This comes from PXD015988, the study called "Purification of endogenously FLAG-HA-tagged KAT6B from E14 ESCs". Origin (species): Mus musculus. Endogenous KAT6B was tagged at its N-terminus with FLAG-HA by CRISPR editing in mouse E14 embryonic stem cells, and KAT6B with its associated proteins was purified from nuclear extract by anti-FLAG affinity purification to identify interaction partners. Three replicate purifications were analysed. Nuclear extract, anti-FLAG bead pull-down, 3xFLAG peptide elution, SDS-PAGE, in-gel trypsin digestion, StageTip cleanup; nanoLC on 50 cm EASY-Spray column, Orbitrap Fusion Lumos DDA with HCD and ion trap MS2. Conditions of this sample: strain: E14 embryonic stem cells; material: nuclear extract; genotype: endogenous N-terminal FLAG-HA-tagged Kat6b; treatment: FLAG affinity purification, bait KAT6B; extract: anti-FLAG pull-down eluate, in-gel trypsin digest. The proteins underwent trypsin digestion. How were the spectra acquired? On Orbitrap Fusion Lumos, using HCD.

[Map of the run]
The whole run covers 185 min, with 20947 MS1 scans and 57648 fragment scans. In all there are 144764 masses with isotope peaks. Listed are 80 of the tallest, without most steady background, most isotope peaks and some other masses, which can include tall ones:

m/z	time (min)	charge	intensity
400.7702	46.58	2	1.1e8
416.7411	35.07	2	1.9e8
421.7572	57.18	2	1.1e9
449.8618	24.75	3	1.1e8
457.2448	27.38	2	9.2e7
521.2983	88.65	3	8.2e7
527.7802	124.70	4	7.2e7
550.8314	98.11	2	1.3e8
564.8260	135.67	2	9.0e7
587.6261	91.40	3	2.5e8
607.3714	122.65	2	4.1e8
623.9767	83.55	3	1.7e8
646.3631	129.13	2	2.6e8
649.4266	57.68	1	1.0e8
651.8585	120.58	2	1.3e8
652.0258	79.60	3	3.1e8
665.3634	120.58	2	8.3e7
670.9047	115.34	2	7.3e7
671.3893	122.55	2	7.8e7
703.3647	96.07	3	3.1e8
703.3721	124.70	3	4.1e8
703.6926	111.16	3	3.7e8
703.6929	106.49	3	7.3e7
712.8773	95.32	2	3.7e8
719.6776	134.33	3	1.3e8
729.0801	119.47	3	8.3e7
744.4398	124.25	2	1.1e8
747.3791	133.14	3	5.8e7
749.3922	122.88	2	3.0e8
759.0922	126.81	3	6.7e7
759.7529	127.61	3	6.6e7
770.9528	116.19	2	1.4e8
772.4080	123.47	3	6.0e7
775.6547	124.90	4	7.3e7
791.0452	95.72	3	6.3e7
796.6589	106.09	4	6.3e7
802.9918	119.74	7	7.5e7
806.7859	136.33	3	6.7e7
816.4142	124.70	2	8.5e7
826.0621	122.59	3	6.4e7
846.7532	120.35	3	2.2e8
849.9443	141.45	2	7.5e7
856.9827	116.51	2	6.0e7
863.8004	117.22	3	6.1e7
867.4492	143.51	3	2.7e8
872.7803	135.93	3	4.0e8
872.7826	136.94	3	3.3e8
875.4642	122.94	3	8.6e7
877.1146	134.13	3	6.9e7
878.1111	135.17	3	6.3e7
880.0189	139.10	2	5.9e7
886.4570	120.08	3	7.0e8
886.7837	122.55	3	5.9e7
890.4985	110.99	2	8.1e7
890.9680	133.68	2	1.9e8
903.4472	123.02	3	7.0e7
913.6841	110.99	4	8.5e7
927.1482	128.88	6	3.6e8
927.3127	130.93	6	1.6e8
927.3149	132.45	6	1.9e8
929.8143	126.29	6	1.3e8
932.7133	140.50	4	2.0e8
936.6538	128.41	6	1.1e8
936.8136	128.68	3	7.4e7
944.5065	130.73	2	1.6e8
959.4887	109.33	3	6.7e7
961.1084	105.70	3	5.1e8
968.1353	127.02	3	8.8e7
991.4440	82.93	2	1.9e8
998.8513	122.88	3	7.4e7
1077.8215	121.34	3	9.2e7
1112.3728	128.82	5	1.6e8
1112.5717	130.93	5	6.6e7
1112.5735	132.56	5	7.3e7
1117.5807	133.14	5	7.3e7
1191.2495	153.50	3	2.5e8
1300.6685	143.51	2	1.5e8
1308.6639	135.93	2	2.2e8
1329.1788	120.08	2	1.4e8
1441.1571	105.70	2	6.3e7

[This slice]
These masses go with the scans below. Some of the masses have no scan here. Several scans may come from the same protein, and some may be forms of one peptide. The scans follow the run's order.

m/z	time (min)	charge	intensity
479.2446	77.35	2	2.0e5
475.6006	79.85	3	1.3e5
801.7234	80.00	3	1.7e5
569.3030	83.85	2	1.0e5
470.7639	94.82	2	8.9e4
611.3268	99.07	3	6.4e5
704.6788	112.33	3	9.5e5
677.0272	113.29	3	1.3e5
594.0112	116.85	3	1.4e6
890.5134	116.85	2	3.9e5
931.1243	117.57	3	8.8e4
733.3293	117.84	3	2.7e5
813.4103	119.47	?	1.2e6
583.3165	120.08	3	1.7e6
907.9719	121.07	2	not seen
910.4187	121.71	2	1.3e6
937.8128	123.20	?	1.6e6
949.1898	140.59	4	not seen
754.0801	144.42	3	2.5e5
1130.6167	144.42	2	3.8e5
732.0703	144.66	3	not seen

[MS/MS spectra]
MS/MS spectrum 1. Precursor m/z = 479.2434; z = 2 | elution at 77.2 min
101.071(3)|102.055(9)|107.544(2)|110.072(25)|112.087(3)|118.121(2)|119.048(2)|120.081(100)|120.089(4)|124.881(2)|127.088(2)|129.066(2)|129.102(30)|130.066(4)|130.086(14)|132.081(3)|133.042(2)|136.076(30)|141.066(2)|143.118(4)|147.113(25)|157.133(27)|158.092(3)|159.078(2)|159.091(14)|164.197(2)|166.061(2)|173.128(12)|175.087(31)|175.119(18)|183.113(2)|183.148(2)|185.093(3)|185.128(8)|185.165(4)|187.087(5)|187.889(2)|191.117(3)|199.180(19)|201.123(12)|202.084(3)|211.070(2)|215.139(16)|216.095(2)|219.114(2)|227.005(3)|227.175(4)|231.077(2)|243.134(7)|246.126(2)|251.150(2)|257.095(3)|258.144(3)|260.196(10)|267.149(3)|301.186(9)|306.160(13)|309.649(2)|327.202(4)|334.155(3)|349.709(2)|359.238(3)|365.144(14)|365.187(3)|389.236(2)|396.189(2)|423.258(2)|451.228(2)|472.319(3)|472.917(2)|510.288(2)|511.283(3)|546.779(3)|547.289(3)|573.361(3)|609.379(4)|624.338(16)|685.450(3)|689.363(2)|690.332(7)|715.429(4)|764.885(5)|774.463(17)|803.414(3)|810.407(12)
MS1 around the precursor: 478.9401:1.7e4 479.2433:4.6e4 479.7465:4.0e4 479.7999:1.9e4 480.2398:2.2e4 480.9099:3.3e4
Identified fragments: 147.113: y1, 260.196: y2, 423.258: y3, 510.288: y4, 624.338: y5, 810.407: y6, 334.155: b2, 129.102: y1-H2O, 130.086: y1-NH3, 306.160: a2, 365.144: internal-NSY, 120.081: immonium F, 136.076: immonium Y, 159.091: immonium W
Ranking:
- FWNSYLK, probability 0.99

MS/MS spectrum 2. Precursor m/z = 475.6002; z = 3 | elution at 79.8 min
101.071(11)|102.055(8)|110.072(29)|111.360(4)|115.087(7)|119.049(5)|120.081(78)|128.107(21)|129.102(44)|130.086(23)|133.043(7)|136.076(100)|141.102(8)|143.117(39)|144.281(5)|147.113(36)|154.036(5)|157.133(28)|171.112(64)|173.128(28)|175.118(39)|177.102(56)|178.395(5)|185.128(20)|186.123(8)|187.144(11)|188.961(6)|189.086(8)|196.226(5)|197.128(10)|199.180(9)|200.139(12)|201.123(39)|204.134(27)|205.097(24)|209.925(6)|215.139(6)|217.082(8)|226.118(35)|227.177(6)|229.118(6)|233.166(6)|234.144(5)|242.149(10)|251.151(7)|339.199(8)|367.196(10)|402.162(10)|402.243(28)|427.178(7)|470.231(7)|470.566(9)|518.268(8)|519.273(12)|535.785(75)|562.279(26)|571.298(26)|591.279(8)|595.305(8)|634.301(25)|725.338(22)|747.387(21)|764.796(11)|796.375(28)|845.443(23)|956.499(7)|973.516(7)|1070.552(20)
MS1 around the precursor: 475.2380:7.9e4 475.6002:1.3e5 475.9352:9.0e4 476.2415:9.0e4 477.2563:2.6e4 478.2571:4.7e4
Identified fragments: 147.113: y1, 204.134: y2, 367.196: y3, 595.305: y5, 845.443: y7, 973.516: y8, 1070.552: y9, 535.785: y9^2, 571.298: y10^2, 171.112: b2, 129.102: y1-H2O, 130.086: y1-NH3, 186.123: y2-H2O, 956.499: y8-NH3, 143.117: a2, 242.149: internal-GLA, 339.199: internal-PQI, 101.071: immonium Q, 110.072: immonium H, 136.076: immonium Y
Ranking:
- LGLAPQIHDLYGK, probability 0.99

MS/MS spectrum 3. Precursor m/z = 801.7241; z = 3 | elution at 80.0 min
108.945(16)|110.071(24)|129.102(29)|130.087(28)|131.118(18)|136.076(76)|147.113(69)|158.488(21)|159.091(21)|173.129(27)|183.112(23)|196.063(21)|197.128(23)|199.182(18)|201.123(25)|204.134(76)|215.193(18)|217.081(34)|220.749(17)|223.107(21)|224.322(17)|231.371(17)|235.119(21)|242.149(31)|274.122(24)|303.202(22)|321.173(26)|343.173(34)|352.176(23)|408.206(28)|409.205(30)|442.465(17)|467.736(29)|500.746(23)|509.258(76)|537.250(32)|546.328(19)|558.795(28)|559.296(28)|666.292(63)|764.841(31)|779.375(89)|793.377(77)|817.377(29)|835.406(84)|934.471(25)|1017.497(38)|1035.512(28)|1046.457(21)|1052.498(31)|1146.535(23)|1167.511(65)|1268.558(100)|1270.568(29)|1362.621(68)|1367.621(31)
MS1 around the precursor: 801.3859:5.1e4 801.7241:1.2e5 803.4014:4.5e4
Identified fragments: 147.113: y1, 321.173: y3, 408.206: y4, 537.250: y5, 666.292: y6, 779.375: y7, 1052.498: y9, 1167.511: y10, 1268.558: y11, 1367.621: y12, 235.119: b2, 835.406: b8, 934.471: b9, 467.736: b9^2, 1035.512: b10, 129.102: y1-H2O, 130.087: y1-NH3, 352.176: b7-H2O^2, 409.205: b8-H2O^2, 1017.497: b10-H2O, 509.258: b10-H2O^2, 558.795: b11-H2O^2, 559.296: b11-NH3^2, 173.129: internal-VT-CO, 183.112: internal-VT-H2O, 201.123: internal-VT, 217.081: internal-TD, 274.122: internal-C(+57.02)L, 110.071: immonium H
Ranking:
- HPLANSTNVTVTDC(+57.02)LLEESSSK with an M+1 precursor, probability 0.99

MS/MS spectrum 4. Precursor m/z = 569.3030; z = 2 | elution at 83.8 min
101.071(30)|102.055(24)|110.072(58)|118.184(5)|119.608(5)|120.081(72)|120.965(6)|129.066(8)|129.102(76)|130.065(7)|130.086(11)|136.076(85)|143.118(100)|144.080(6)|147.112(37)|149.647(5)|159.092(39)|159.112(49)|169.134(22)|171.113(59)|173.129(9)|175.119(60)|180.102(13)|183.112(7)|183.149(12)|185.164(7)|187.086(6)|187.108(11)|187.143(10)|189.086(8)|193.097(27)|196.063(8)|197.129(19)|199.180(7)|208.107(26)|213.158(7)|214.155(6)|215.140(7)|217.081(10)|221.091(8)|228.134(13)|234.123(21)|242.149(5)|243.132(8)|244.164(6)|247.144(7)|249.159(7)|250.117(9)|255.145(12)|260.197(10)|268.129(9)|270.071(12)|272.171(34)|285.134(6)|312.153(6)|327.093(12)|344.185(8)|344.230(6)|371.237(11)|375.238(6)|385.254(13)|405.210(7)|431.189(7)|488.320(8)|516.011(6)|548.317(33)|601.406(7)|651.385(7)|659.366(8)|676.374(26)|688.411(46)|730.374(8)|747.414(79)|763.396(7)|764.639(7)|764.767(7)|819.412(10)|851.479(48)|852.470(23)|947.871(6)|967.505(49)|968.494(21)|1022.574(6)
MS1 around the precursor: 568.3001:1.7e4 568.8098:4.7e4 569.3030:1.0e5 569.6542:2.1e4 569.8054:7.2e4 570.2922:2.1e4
Identified fragments: 175.119: y1, 272.171: y2, 385.254: y3, 548.317: y4, 676.374: y5, 747.414: y6, 967.505: y8, 171.113: b2, 228.134: b3, 255.145: y2-NH3, 143.118: a2, 405.210: internal-QYL, 101.071: immonium Q, 136.076: immonium Y
Ranking:
- GLGYAQYLPR, probability 0.99

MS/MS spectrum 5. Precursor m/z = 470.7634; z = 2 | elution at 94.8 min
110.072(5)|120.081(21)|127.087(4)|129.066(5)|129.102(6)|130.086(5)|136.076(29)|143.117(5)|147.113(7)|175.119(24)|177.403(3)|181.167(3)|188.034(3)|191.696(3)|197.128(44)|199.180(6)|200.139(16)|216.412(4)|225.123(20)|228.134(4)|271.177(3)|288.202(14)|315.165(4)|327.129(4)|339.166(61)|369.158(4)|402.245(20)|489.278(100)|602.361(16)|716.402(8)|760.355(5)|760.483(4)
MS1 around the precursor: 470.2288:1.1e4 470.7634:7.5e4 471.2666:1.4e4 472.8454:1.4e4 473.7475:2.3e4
Identified fragments: 175.119: y1, 288.202: y2, 402.245: y3, 489.278: y4, 602.361: y5, 716.402: y6, 225.123: b2, 339.166: b3, 271.177: y2-NH3, 197.128: a2, 200.139: internal-IN-CO, 228.134: internal-IN, 315.165: internal-NLS
Ranking:
- (-17.03)-QINLSNIR, probability 0.99

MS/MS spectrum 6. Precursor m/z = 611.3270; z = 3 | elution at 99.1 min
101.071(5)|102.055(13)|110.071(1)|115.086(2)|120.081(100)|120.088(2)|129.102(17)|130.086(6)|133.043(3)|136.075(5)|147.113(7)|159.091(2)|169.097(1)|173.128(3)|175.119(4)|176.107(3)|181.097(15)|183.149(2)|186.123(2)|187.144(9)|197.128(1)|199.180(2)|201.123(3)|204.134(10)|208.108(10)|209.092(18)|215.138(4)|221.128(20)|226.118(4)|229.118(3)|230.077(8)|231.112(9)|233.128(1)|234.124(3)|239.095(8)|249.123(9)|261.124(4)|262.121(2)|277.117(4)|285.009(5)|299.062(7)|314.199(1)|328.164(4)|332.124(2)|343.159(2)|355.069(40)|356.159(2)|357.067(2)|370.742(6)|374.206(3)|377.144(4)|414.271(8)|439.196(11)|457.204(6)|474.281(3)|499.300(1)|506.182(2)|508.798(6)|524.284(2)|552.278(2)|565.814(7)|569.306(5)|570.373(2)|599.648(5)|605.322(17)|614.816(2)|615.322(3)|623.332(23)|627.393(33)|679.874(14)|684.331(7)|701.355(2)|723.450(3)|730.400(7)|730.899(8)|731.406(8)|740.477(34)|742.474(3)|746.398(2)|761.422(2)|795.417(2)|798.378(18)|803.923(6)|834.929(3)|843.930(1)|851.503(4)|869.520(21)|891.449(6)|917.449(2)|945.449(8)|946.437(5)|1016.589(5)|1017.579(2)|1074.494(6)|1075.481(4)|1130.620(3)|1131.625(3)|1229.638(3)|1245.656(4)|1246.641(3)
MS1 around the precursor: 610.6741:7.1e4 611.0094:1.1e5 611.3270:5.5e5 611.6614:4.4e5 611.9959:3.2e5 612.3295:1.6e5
Identified fragments: 147.113: y1, 204.134: y2, 414.271: y4, 570.373: y5, 627.393: y6, 314.199: y6^2, 740.477: y7, 370.742: y7^2, 869.520: y8, 1016.589: y9, 508.798: y9^2, 565.814: y10^2, 1245.656: y11, 623.332: y11^2, 679.874: y12^2, 730.400: y13^2, 226.118: b2, 129.102: y1-H2O, 130.086: y1-NH3, 186.123: y2-H2O, 723.450: y7-NH3, 851.503: y8-H2O, 614.816: y11-NH3^2, 795.417: y14-NH3^2, 208.108: b2-H2O, 209.092: b2-NH3, 356.159: b3-NH3, 457.204: b4-NH3, 569.306: b5-H2O, 684.331: b6-H2O, 798.378: b7-H2O, 945.449: b8-H2O, 946.437: b8-NH3, 1074.494: b9-H2O, 1075.481: b9-NH3, 834.929: b15-NH3^2, 101.071: a1, 605.322: parent-H2O^3, 187.144: internal-TI-CO, 197.128: internal-TI-H2O, 201.123: internal-ID-CO, 215.138: internal-TI, 221.128: internal-FT-CO, 229.118: internal-ID, 230.077: internal-DN, 231.112: internal-FT-H2O, 234.124: internal-NF-CO, 249.123: internal-FT, 262.121: internal-NF, 277.117: internal-FE, 343.159: internal-IDN, 377.144: internal-DNF, 102.055: immonium E, 120.081: immonium F, 730.899: y13^2+i, 731.406: y13^2+2i
Ranking:
- QPFTIDNFEIGRPLGK, probability 0.99

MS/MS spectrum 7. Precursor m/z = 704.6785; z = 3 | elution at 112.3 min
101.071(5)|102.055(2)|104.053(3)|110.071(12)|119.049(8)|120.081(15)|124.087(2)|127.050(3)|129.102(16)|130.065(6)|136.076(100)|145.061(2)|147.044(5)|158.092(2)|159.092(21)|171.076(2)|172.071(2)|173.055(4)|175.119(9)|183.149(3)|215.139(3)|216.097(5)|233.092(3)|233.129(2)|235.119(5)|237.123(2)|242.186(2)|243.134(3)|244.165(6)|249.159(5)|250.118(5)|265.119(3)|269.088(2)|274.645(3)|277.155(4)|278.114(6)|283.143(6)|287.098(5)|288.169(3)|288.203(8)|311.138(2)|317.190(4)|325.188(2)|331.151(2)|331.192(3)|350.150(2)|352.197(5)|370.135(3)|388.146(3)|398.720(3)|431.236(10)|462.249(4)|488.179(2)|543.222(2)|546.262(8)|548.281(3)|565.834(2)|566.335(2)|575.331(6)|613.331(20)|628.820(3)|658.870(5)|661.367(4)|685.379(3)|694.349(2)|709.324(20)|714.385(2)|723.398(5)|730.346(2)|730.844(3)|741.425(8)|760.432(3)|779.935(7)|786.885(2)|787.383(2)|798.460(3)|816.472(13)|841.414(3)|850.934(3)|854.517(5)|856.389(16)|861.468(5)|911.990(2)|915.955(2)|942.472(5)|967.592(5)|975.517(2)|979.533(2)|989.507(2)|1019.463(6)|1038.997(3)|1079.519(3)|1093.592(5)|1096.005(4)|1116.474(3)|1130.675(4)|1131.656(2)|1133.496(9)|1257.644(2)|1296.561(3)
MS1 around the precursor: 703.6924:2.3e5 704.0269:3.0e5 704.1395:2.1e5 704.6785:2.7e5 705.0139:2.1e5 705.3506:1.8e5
Identified fragments: 175.119: y1, 431.236: y3, 546.262: y4, 709.324: y5, 856.389: y6, 1019.463: y7, 1133.496: y8, 1296.561: y9, 235.119: b2, 462.249: b4, 575.331: b5, 288.169: b5^2, 352.197: b6^2, 816.472: b7, 979.533: b8, 1093.592: b9, 628.820: b10^2, 841.414: b13^2, 158.092: y1-NH3, 265.119: y4-NH3^2, 1116.474: y8-NH3, 331.151: b3-H2O, 685.379: b6-H2O, 798.460: b7-H2O, 249.159: internal-LY-CO, 250.118: internal-YN-CO, 277.155: internal-LY, 278.114: internal-YN, 283.143: internal-YF-CO, 311.138: internal-YF, 325.188: internal-PNI, 101.071: immonium Q, 110.071: immonium H, 120.081: immonium F, 136.076: immonium Y
Ranking:
- HPNILQLYNYFYDQQR, probability 0.99

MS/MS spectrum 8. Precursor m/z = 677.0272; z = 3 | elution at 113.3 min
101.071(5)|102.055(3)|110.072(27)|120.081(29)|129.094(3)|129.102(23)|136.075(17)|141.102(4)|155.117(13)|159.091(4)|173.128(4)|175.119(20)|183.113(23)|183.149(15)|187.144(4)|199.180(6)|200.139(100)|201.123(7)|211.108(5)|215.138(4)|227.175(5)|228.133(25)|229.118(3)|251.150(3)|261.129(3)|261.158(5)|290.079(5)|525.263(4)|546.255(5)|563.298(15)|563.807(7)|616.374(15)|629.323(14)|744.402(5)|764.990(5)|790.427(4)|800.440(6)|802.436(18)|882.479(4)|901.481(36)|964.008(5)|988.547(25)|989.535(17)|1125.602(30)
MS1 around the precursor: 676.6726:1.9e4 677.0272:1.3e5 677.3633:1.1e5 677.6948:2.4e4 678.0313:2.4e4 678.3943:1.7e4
Identified fragments: 175.119: y1, 616.374: y5, 802.436: y7, 988.547: y9, 1125.602: y10, 563.298: y10^2, 800.440: y14^2, 901.481: y16^2, 228.133: b2, 211.108: b2-NH3, 525.263: b5-H2O, 200.139: a2, 173.128: internal-LS-CO, 183.113: internal-LS-H2O, 187.144: internal-TI-CO, 201.123: internal-LS, 215.138: internal-TI, 229.118: internal-DL, 251.150: internal-IH, 261.158: internal-LF, 101.071: immonium Q, 110.072: immonium H, 120.081: immonium F
Ranking:
- NLSDLFTIHSVADVQTLR, probability 0.90

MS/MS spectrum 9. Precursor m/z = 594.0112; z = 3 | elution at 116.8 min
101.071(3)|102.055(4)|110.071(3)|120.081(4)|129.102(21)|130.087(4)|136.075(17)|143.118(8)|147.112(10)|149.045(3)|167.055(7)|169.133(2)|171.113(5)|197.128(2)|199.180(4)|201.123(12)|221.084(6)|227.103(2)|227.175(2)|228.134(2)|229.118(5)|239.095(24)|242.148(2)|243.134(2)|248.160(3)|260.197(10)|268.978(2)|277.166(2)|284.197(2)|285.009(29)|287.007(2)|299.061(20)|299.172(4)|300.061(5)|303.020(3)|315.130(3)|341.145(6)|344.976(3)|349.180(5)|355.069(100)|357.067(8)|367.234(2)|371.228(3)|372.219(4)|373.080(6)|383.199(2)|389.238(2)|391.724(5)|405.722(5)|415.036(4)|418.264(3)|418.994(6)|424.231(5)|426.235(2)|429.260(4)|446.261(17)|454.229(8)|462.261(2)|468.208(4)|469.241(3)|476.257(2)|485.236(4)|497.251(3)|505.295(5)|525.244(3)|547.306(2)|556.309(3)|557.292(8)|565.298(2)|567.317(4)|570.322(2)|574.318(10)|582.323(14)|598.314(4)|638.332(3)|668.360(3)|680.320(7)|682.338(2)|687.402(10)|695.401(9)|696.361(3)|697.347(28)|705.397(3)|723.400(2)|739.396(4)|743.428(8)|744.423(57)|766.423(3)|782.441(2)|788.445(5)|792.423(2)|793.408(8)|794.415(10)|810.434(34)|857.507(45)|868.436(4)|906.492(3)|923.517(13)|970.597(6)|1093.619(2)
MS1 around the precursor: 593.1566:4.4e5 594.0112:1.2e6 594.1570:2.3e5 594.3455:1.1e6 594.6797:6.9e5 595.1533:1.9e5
Identified fragments: 147.112: y1, 260.197: y2, 389.238: y3, 446.261: y4, 574.318: y5, 687.402: y6, 744.423: y7, 857.507: y8, 429.260: y8^2, 970.597: y9, 229.118: b2, 697.347: b6, 349.180: b6^2, 810.434: b7, 405.722: b7^2, 923.517: b8, 462.261: b8^2, 1093.619: b10, 129.102: y1-H2O, 130.087: y1-NH3, 371.228: y3-H2O, 556.309: y5-H2O, 557.292: y5-NH3, 565.298: b5-H2O, 680.320: b6-NH3, 792.423: b7-H2O, 793.408: b7-NH3, 906.492: b8-NH3, 201.123: a2, 782.441: a7, 143.118: internal-LG-CO, 171.113: internal-LG, 199.180: internal-LL-CO, 227.103: internal-PE, 227.175: internal-LL, 228.134: internal-NL, 242.148: internal-LQ, 243.134: internal-EL, 284.197: internal-LLG, 299.172: internal-GLQ, 315.130: internal-QGE, 341.145: internal-PEN, 454.229: internal-PENL, 469.241: internal-KPEN, 567.317: internal-PENLL, 101.071: immonium Q, 102.055: immonium E
Ranking:
- DIKPENLLLGLQGELK, probability 0.99

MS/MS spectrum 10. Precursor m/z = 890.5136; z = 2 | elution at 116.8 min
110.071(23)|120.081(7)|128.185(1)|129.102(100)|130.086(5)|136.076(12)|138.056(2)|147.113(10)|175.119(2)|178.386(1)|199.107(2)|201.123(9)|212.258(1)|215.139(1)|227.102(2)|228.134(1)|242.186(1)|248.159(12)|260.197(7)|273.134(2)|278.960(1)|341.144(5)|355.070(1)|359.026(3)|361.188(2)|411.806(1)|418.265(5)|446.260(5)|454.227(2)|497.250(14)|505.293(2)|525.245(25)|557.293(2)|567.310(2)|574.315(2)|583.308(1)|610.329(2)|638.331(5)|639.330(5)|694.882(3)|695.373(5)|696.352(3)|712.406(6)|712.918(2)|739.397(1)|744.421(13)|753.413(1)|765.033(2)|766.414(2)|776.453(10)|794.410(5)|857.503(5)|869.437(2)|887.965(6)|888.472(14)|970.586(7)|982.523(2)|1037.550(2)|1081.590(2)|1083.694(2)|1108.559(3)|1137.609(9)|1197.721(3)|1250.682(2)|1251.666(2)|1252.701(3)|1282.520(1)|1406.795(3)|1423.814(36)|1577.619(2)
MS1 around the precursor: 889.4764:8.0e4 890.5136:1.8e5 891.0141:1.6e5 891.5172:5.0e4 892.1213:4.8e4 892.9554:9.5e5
The same neutral mass as scan 9, in a different charge state and at about the same time. Shared peaks include that scan's y1, y2, y4, y5, y7, y8 and y9.
Identified fragments: 147.113: y1, 260.197: y2, 446.260: y4, 574.315: y5, 744.421: y7, 857.503: y8, 970.586: y9, 1083.694: y10, 1197.721: y11, 1423.814: y13, 712.406: y13^2, 776.453: y14^2, 583.308: b5, 129.102: y1-H2O, 130.086: y1-NH3, 242.186: y2-H2O, 557.293: y5-NH3, 1406.795: y13-NH3, 201.123: a2, 341.144: internal-PEN, 454.227: internal-PENL, 567.310: internal-PENLL
Ranking:
- DIKPENLLLGLQGELK, probability 0.99

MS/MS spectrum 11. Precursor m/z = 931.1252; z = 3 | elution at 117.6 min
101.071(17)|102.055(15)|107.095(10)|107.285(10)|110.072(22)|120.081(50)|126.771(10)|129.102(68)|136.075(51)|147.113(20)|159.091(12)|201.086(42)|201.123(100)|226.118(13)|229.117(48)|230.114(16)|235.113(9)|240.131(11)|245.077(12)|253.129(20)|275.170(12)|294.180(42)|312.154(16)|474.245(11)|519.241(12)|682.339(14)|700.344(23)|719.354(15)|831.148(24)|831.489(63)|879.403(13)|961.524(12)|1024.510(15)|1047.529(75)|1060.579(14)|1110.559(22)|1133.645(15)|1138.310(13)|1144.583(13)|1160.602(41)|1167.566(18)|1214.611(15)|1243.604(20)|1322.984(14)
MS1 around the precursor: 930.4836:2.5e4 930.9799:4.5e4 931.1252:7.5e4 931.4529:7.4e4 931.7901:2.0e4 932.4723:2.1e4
Identified fragments: 147.113: y1, 294.180: y2, 1243.604: y10, 1024.510: y17^2, 1110.559: y19^2, 1167.566: y20^2, 229.117: b2, 129.102: y1-H2O, 312.154: b3-H2O, 201.123: a2, 101.071: immonium Q, 102.055: immonium E, 120.081: immonium F, 136.075: immonium Y
Ranking:
- DLTQNTAVSIN(+0.98)FKDPQFAEDYVFK, probability 0.60
- DLTQNTAVSINFKDPQFAEDYVFK with an M+1 precursor, probability 0.10
Either deamidation, or the instrument picked a heavier isotope.

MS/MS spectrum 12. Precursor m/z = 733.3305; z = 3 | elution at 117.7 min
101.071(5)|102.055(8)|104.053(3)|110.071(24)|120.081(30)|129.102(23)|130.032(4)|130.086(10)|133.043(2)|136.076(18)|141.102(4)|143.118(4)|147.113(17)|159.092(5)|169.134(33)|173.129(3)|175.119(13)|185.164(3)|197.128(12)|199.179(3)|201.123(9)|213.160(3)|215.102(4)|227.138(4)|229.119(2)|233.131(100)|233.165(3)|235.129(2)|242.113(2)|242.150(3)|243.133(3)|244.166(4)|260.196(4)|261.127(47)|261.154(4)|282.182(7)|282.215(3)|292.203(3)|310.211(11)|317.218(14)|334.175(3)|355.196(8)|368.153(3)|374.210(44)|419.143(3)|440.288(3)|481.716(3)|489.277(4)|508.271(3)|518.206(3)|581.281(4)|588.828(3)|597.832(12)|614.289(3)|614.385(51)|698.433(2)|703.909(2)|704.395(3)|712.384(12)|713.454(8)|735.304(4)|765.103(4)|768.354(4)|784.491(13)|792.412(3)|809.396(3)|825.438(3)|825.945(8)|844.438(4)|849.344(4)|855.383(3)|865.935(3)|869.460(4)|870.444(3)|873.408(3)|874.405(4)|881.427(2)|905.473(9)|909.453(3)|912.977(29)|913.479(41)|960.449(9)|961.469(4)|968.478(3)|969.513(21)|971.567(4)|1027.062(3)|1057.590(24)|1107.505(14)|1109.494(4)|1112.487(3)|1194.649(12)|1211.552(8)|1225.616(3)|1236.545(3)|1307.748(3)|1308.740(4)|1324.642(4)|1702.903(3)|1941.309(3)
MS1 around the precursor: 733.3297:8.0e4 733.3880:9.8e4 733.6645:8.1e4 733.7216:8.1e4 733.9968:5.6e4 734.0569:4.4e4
Identified fragments: 175.119: y1, 508.271: y3, 873.408: y6, 960.449: y7, 1107.505: y8, 1236.545: y9, 735.304: b8, 368.153: b8^2, 849.344: b9, 481.716: b10^2, 855.383: y6-H2O, 102.055: immonium E, 104.053: immonium M, 110.071: immonium H, 120.081: immonium F, 159.092: immonium W
Ranking:
- GHAADGPENLEFSSFMFWR, probability 0.90
Likely interfering peptide: M(+15.99)LISSEDVLHSWAVPSLGLK/3 at m/z 733.39, with 147.113: y1, 260.196: y2, 261.127: b2, 317.218: y3, 374.210: b3, 614.385: y6, 713.454: y7, 784.491: y8, 1307.748: y12

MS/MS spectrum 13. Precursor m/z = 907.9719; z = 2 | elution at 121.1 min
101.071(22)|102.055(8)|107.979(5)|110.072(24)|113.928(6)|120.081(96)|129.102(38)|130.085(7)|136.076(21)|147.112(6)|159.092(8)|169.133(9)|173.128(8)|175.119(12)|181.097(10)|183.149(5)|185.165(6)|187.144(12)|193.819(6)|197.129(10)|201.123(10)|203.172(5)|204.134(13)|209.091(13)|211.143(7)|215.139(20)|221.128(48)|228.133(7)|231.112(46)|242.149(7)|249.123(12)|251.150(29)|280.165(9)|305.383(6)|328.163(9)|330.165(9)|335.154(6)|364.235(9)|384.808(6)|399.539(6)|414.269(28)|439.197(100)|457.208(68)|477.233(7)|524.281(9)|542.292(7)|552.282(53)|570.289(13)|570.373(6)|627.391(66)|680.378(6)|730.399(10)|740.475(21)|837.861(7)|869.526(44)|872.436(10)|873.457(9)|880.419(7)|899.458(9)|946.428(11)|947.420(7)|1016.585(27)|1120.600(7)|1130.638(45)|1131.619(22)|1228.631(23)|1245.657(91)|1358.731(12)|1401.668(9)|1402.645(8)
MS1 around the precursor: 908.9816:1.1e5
Relative to scan 6, this peptide measures about 17.03 Da lighter. Shared peaks include scan 6's y4, y5, y6, y7, y8, y9, y11 and y13^2. Moved by the same mass: that scan's b2 to 209.091.
Identified fragments: 147.112: y1, 204.134: y2, 414.269: y4, 570.373: y5, 627.391: y6, 740.475: y7, 869.526: y8, 1016.585: y9, 1130.638: y10, 1245.657: y11, 1358.731: y12, 730.399: y13^2, 209.091: b2, 457.208: b4, 570.289: b5, 946.428: b8, 1401.668: b12, 129.102: y1-H2O, 130.085: y1-NH3, 1228.631: y11-NH3, 439.197: b4-H2O, 552.282: b5-H2O, 181.097: a2, 328.163: a3, 542.292: a5, 899.458: parent-NH3^2, 183.149: internal-PL-CO, 187.144: internal-TI-CO, 197.129: internal-TI-H2O, 211.143: internal-PL, 215.139: internal-TI, 221.128: internal-FT-CO, 231.112: internal-FT-H2O, 249.123: internal-FT, 330.165: internal-TID, 477.233: internal-FTID, 101.071: immonium Q, 102.055: immonium E, 120.081: immonium F
Ranking:
- (-17.03)-QPFTIDNFEIGRPLGK, probability 0.99

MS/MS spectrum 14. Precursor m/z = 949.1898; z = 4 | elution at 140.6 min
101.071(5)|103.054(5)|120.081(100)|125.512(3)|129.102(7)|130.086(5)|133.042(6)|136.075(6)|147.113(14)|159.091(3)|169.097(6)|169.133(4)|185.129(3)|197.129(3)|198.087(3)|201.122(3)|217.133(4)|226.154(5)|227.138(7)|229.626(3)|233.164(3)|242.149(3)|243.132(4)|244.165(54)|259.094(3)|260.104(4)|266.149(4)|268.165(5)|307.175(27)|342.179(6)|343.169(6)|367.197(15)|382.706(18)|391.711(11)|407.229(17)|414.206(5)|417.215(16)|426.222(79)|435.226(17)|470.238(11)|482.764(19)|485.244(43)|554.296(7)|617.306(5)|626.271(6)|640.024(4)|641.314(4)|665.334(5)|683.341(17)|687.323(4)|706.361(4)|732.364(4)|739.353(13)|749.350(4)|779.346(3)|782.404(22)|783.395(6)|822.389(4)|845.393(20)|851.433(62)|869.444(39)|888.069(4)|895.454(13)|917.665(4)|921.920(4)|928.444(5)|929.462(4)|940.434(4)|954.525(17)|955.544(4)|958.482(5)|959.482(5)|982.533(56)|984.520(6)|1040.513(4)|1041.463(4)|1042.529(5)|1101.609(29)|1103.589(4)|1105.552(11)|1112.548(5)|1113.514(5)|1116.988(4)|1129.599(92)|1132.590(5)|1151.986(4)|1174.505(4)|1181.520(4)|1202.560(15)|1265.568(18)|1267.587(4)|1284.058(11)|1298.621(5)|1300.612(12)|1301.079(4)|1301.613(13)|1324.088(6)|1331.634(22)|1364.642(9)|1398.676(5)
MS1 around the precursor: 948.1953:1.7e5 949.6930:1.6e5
Identified fragments: none made
Ranking: unassigned

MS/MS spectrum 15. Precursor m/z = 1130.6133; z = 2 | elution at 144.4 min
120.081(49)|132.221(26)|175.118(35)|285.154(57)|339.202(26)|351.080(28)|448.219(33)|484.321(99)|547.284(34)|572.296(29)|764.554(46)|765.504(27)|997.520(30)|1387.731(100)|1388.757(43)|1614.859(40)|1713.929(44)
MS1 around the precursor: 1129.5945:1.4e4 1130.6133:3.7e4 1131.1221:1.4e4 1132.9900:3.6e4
Identified fragments: 175.118: y1, 484.321: y4, 1387.731: y12, 1614.859: y14, 1713.929: y15, 285.154: b3, 448.219: b4, 547.284: b5, 120.081: immonium F
Ranking:
- VGQYVVNLDSFEQLALPVLR, probability 0.90

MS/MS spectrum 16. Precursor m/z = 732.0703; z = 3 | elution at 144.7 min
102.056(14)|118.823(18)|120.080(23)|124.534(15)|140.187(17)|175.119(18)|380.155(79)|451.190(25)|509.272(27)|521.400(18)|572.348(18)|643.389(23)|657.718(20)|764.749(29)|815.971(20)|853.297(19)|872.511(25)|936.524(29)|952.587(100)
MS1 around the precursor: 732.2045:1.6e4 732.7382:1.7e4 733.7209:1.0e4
Identified fragments: 175.119: y1, 572.348: y5, 643.389: y6, 952.587: y9, 815.971: y15^2, 872.511: y16^2, 936.524: y18^2, 380.155: b4, 451.190: b5, 102.056: immonium E
Ranking:
- (-17.03)-QNPGALLEALHDPVLALQGVR, probability 0.90

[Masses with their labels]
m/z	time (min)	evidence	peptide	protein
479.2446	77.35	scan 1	FWNSYLK	G2e3
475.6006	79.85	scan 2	LGLAPQIHDLYGK	Iqgap3
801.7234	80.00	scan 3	HPLANSTNVTVTDC(+57.02)LLEESSSK with an M+1 precursor	G2e3
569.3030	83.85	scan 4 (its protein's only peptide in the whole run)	GLGYAQYLPR	Afg3l1 (rests on one peptide)
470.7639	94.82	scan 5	(-17.03)-QINLSNIR	Snd1
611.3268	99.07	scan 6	QPFTIDNFEIGRPLGK	Aurkb
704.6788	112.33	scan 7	HPNILQLYNYFYDQQR	Aurkb
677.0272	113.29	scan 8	NLSDLFTIHSVADVQTLR	G2e3
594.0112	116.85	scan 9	DIKPENLLLGLQGELK	Aurkb
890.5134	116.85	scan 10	DIKPENLLLGLQGELK	Aurkb
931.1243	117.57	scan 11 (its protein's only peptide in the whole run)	DLTQNTAVSIN(+0.98)FKDPQFAEDYVFK (uncertain)	Xrn2, if the peptide is right (rests on one peptide)
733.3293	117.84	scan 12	GHAADGPENLEFSSFMFWR	Nob1
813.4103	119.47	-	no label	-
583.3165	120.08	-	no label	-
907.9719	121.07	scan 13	(-17.03)-QPFTIDNFEIGRPLGK	Aurkb
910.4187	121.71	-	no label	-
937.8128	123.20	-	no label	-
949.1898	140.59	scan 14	no label	-
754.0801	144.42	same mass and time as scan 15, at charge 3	VGQYVVNLDSFEQLALPVLR	Ntpcr
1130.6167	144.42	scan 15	VGQYVVNLDSFEQLALPVLR	Ntpcr
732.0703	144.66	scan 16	(-17.03)-QNPGALLEALHDPVLALQGVR	Iqgap3

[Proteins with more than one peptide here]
- Scans 1, 3 and 8: 3 peptides of G2/M phase-specific E3 ubiquitin-protein ligase (G2e3, Q5RJY2). These scans cover residues 300-321 and 592-616 of its 716 residues.
- Scans 2 and 16: 2 peptides of IQ motif containing GTPase activating protein 3 (Iqgap3, F8VQ29). These scans cover residues 152-164 and 307-327 of its 1632 residues.
- Scans 6, 7, 9, 10 and 13: 3 peptides of Aurora kinase B (Aurkb, O70126). These scans cover residues 75-90, 139-154 and 205-220 of its 345 residues.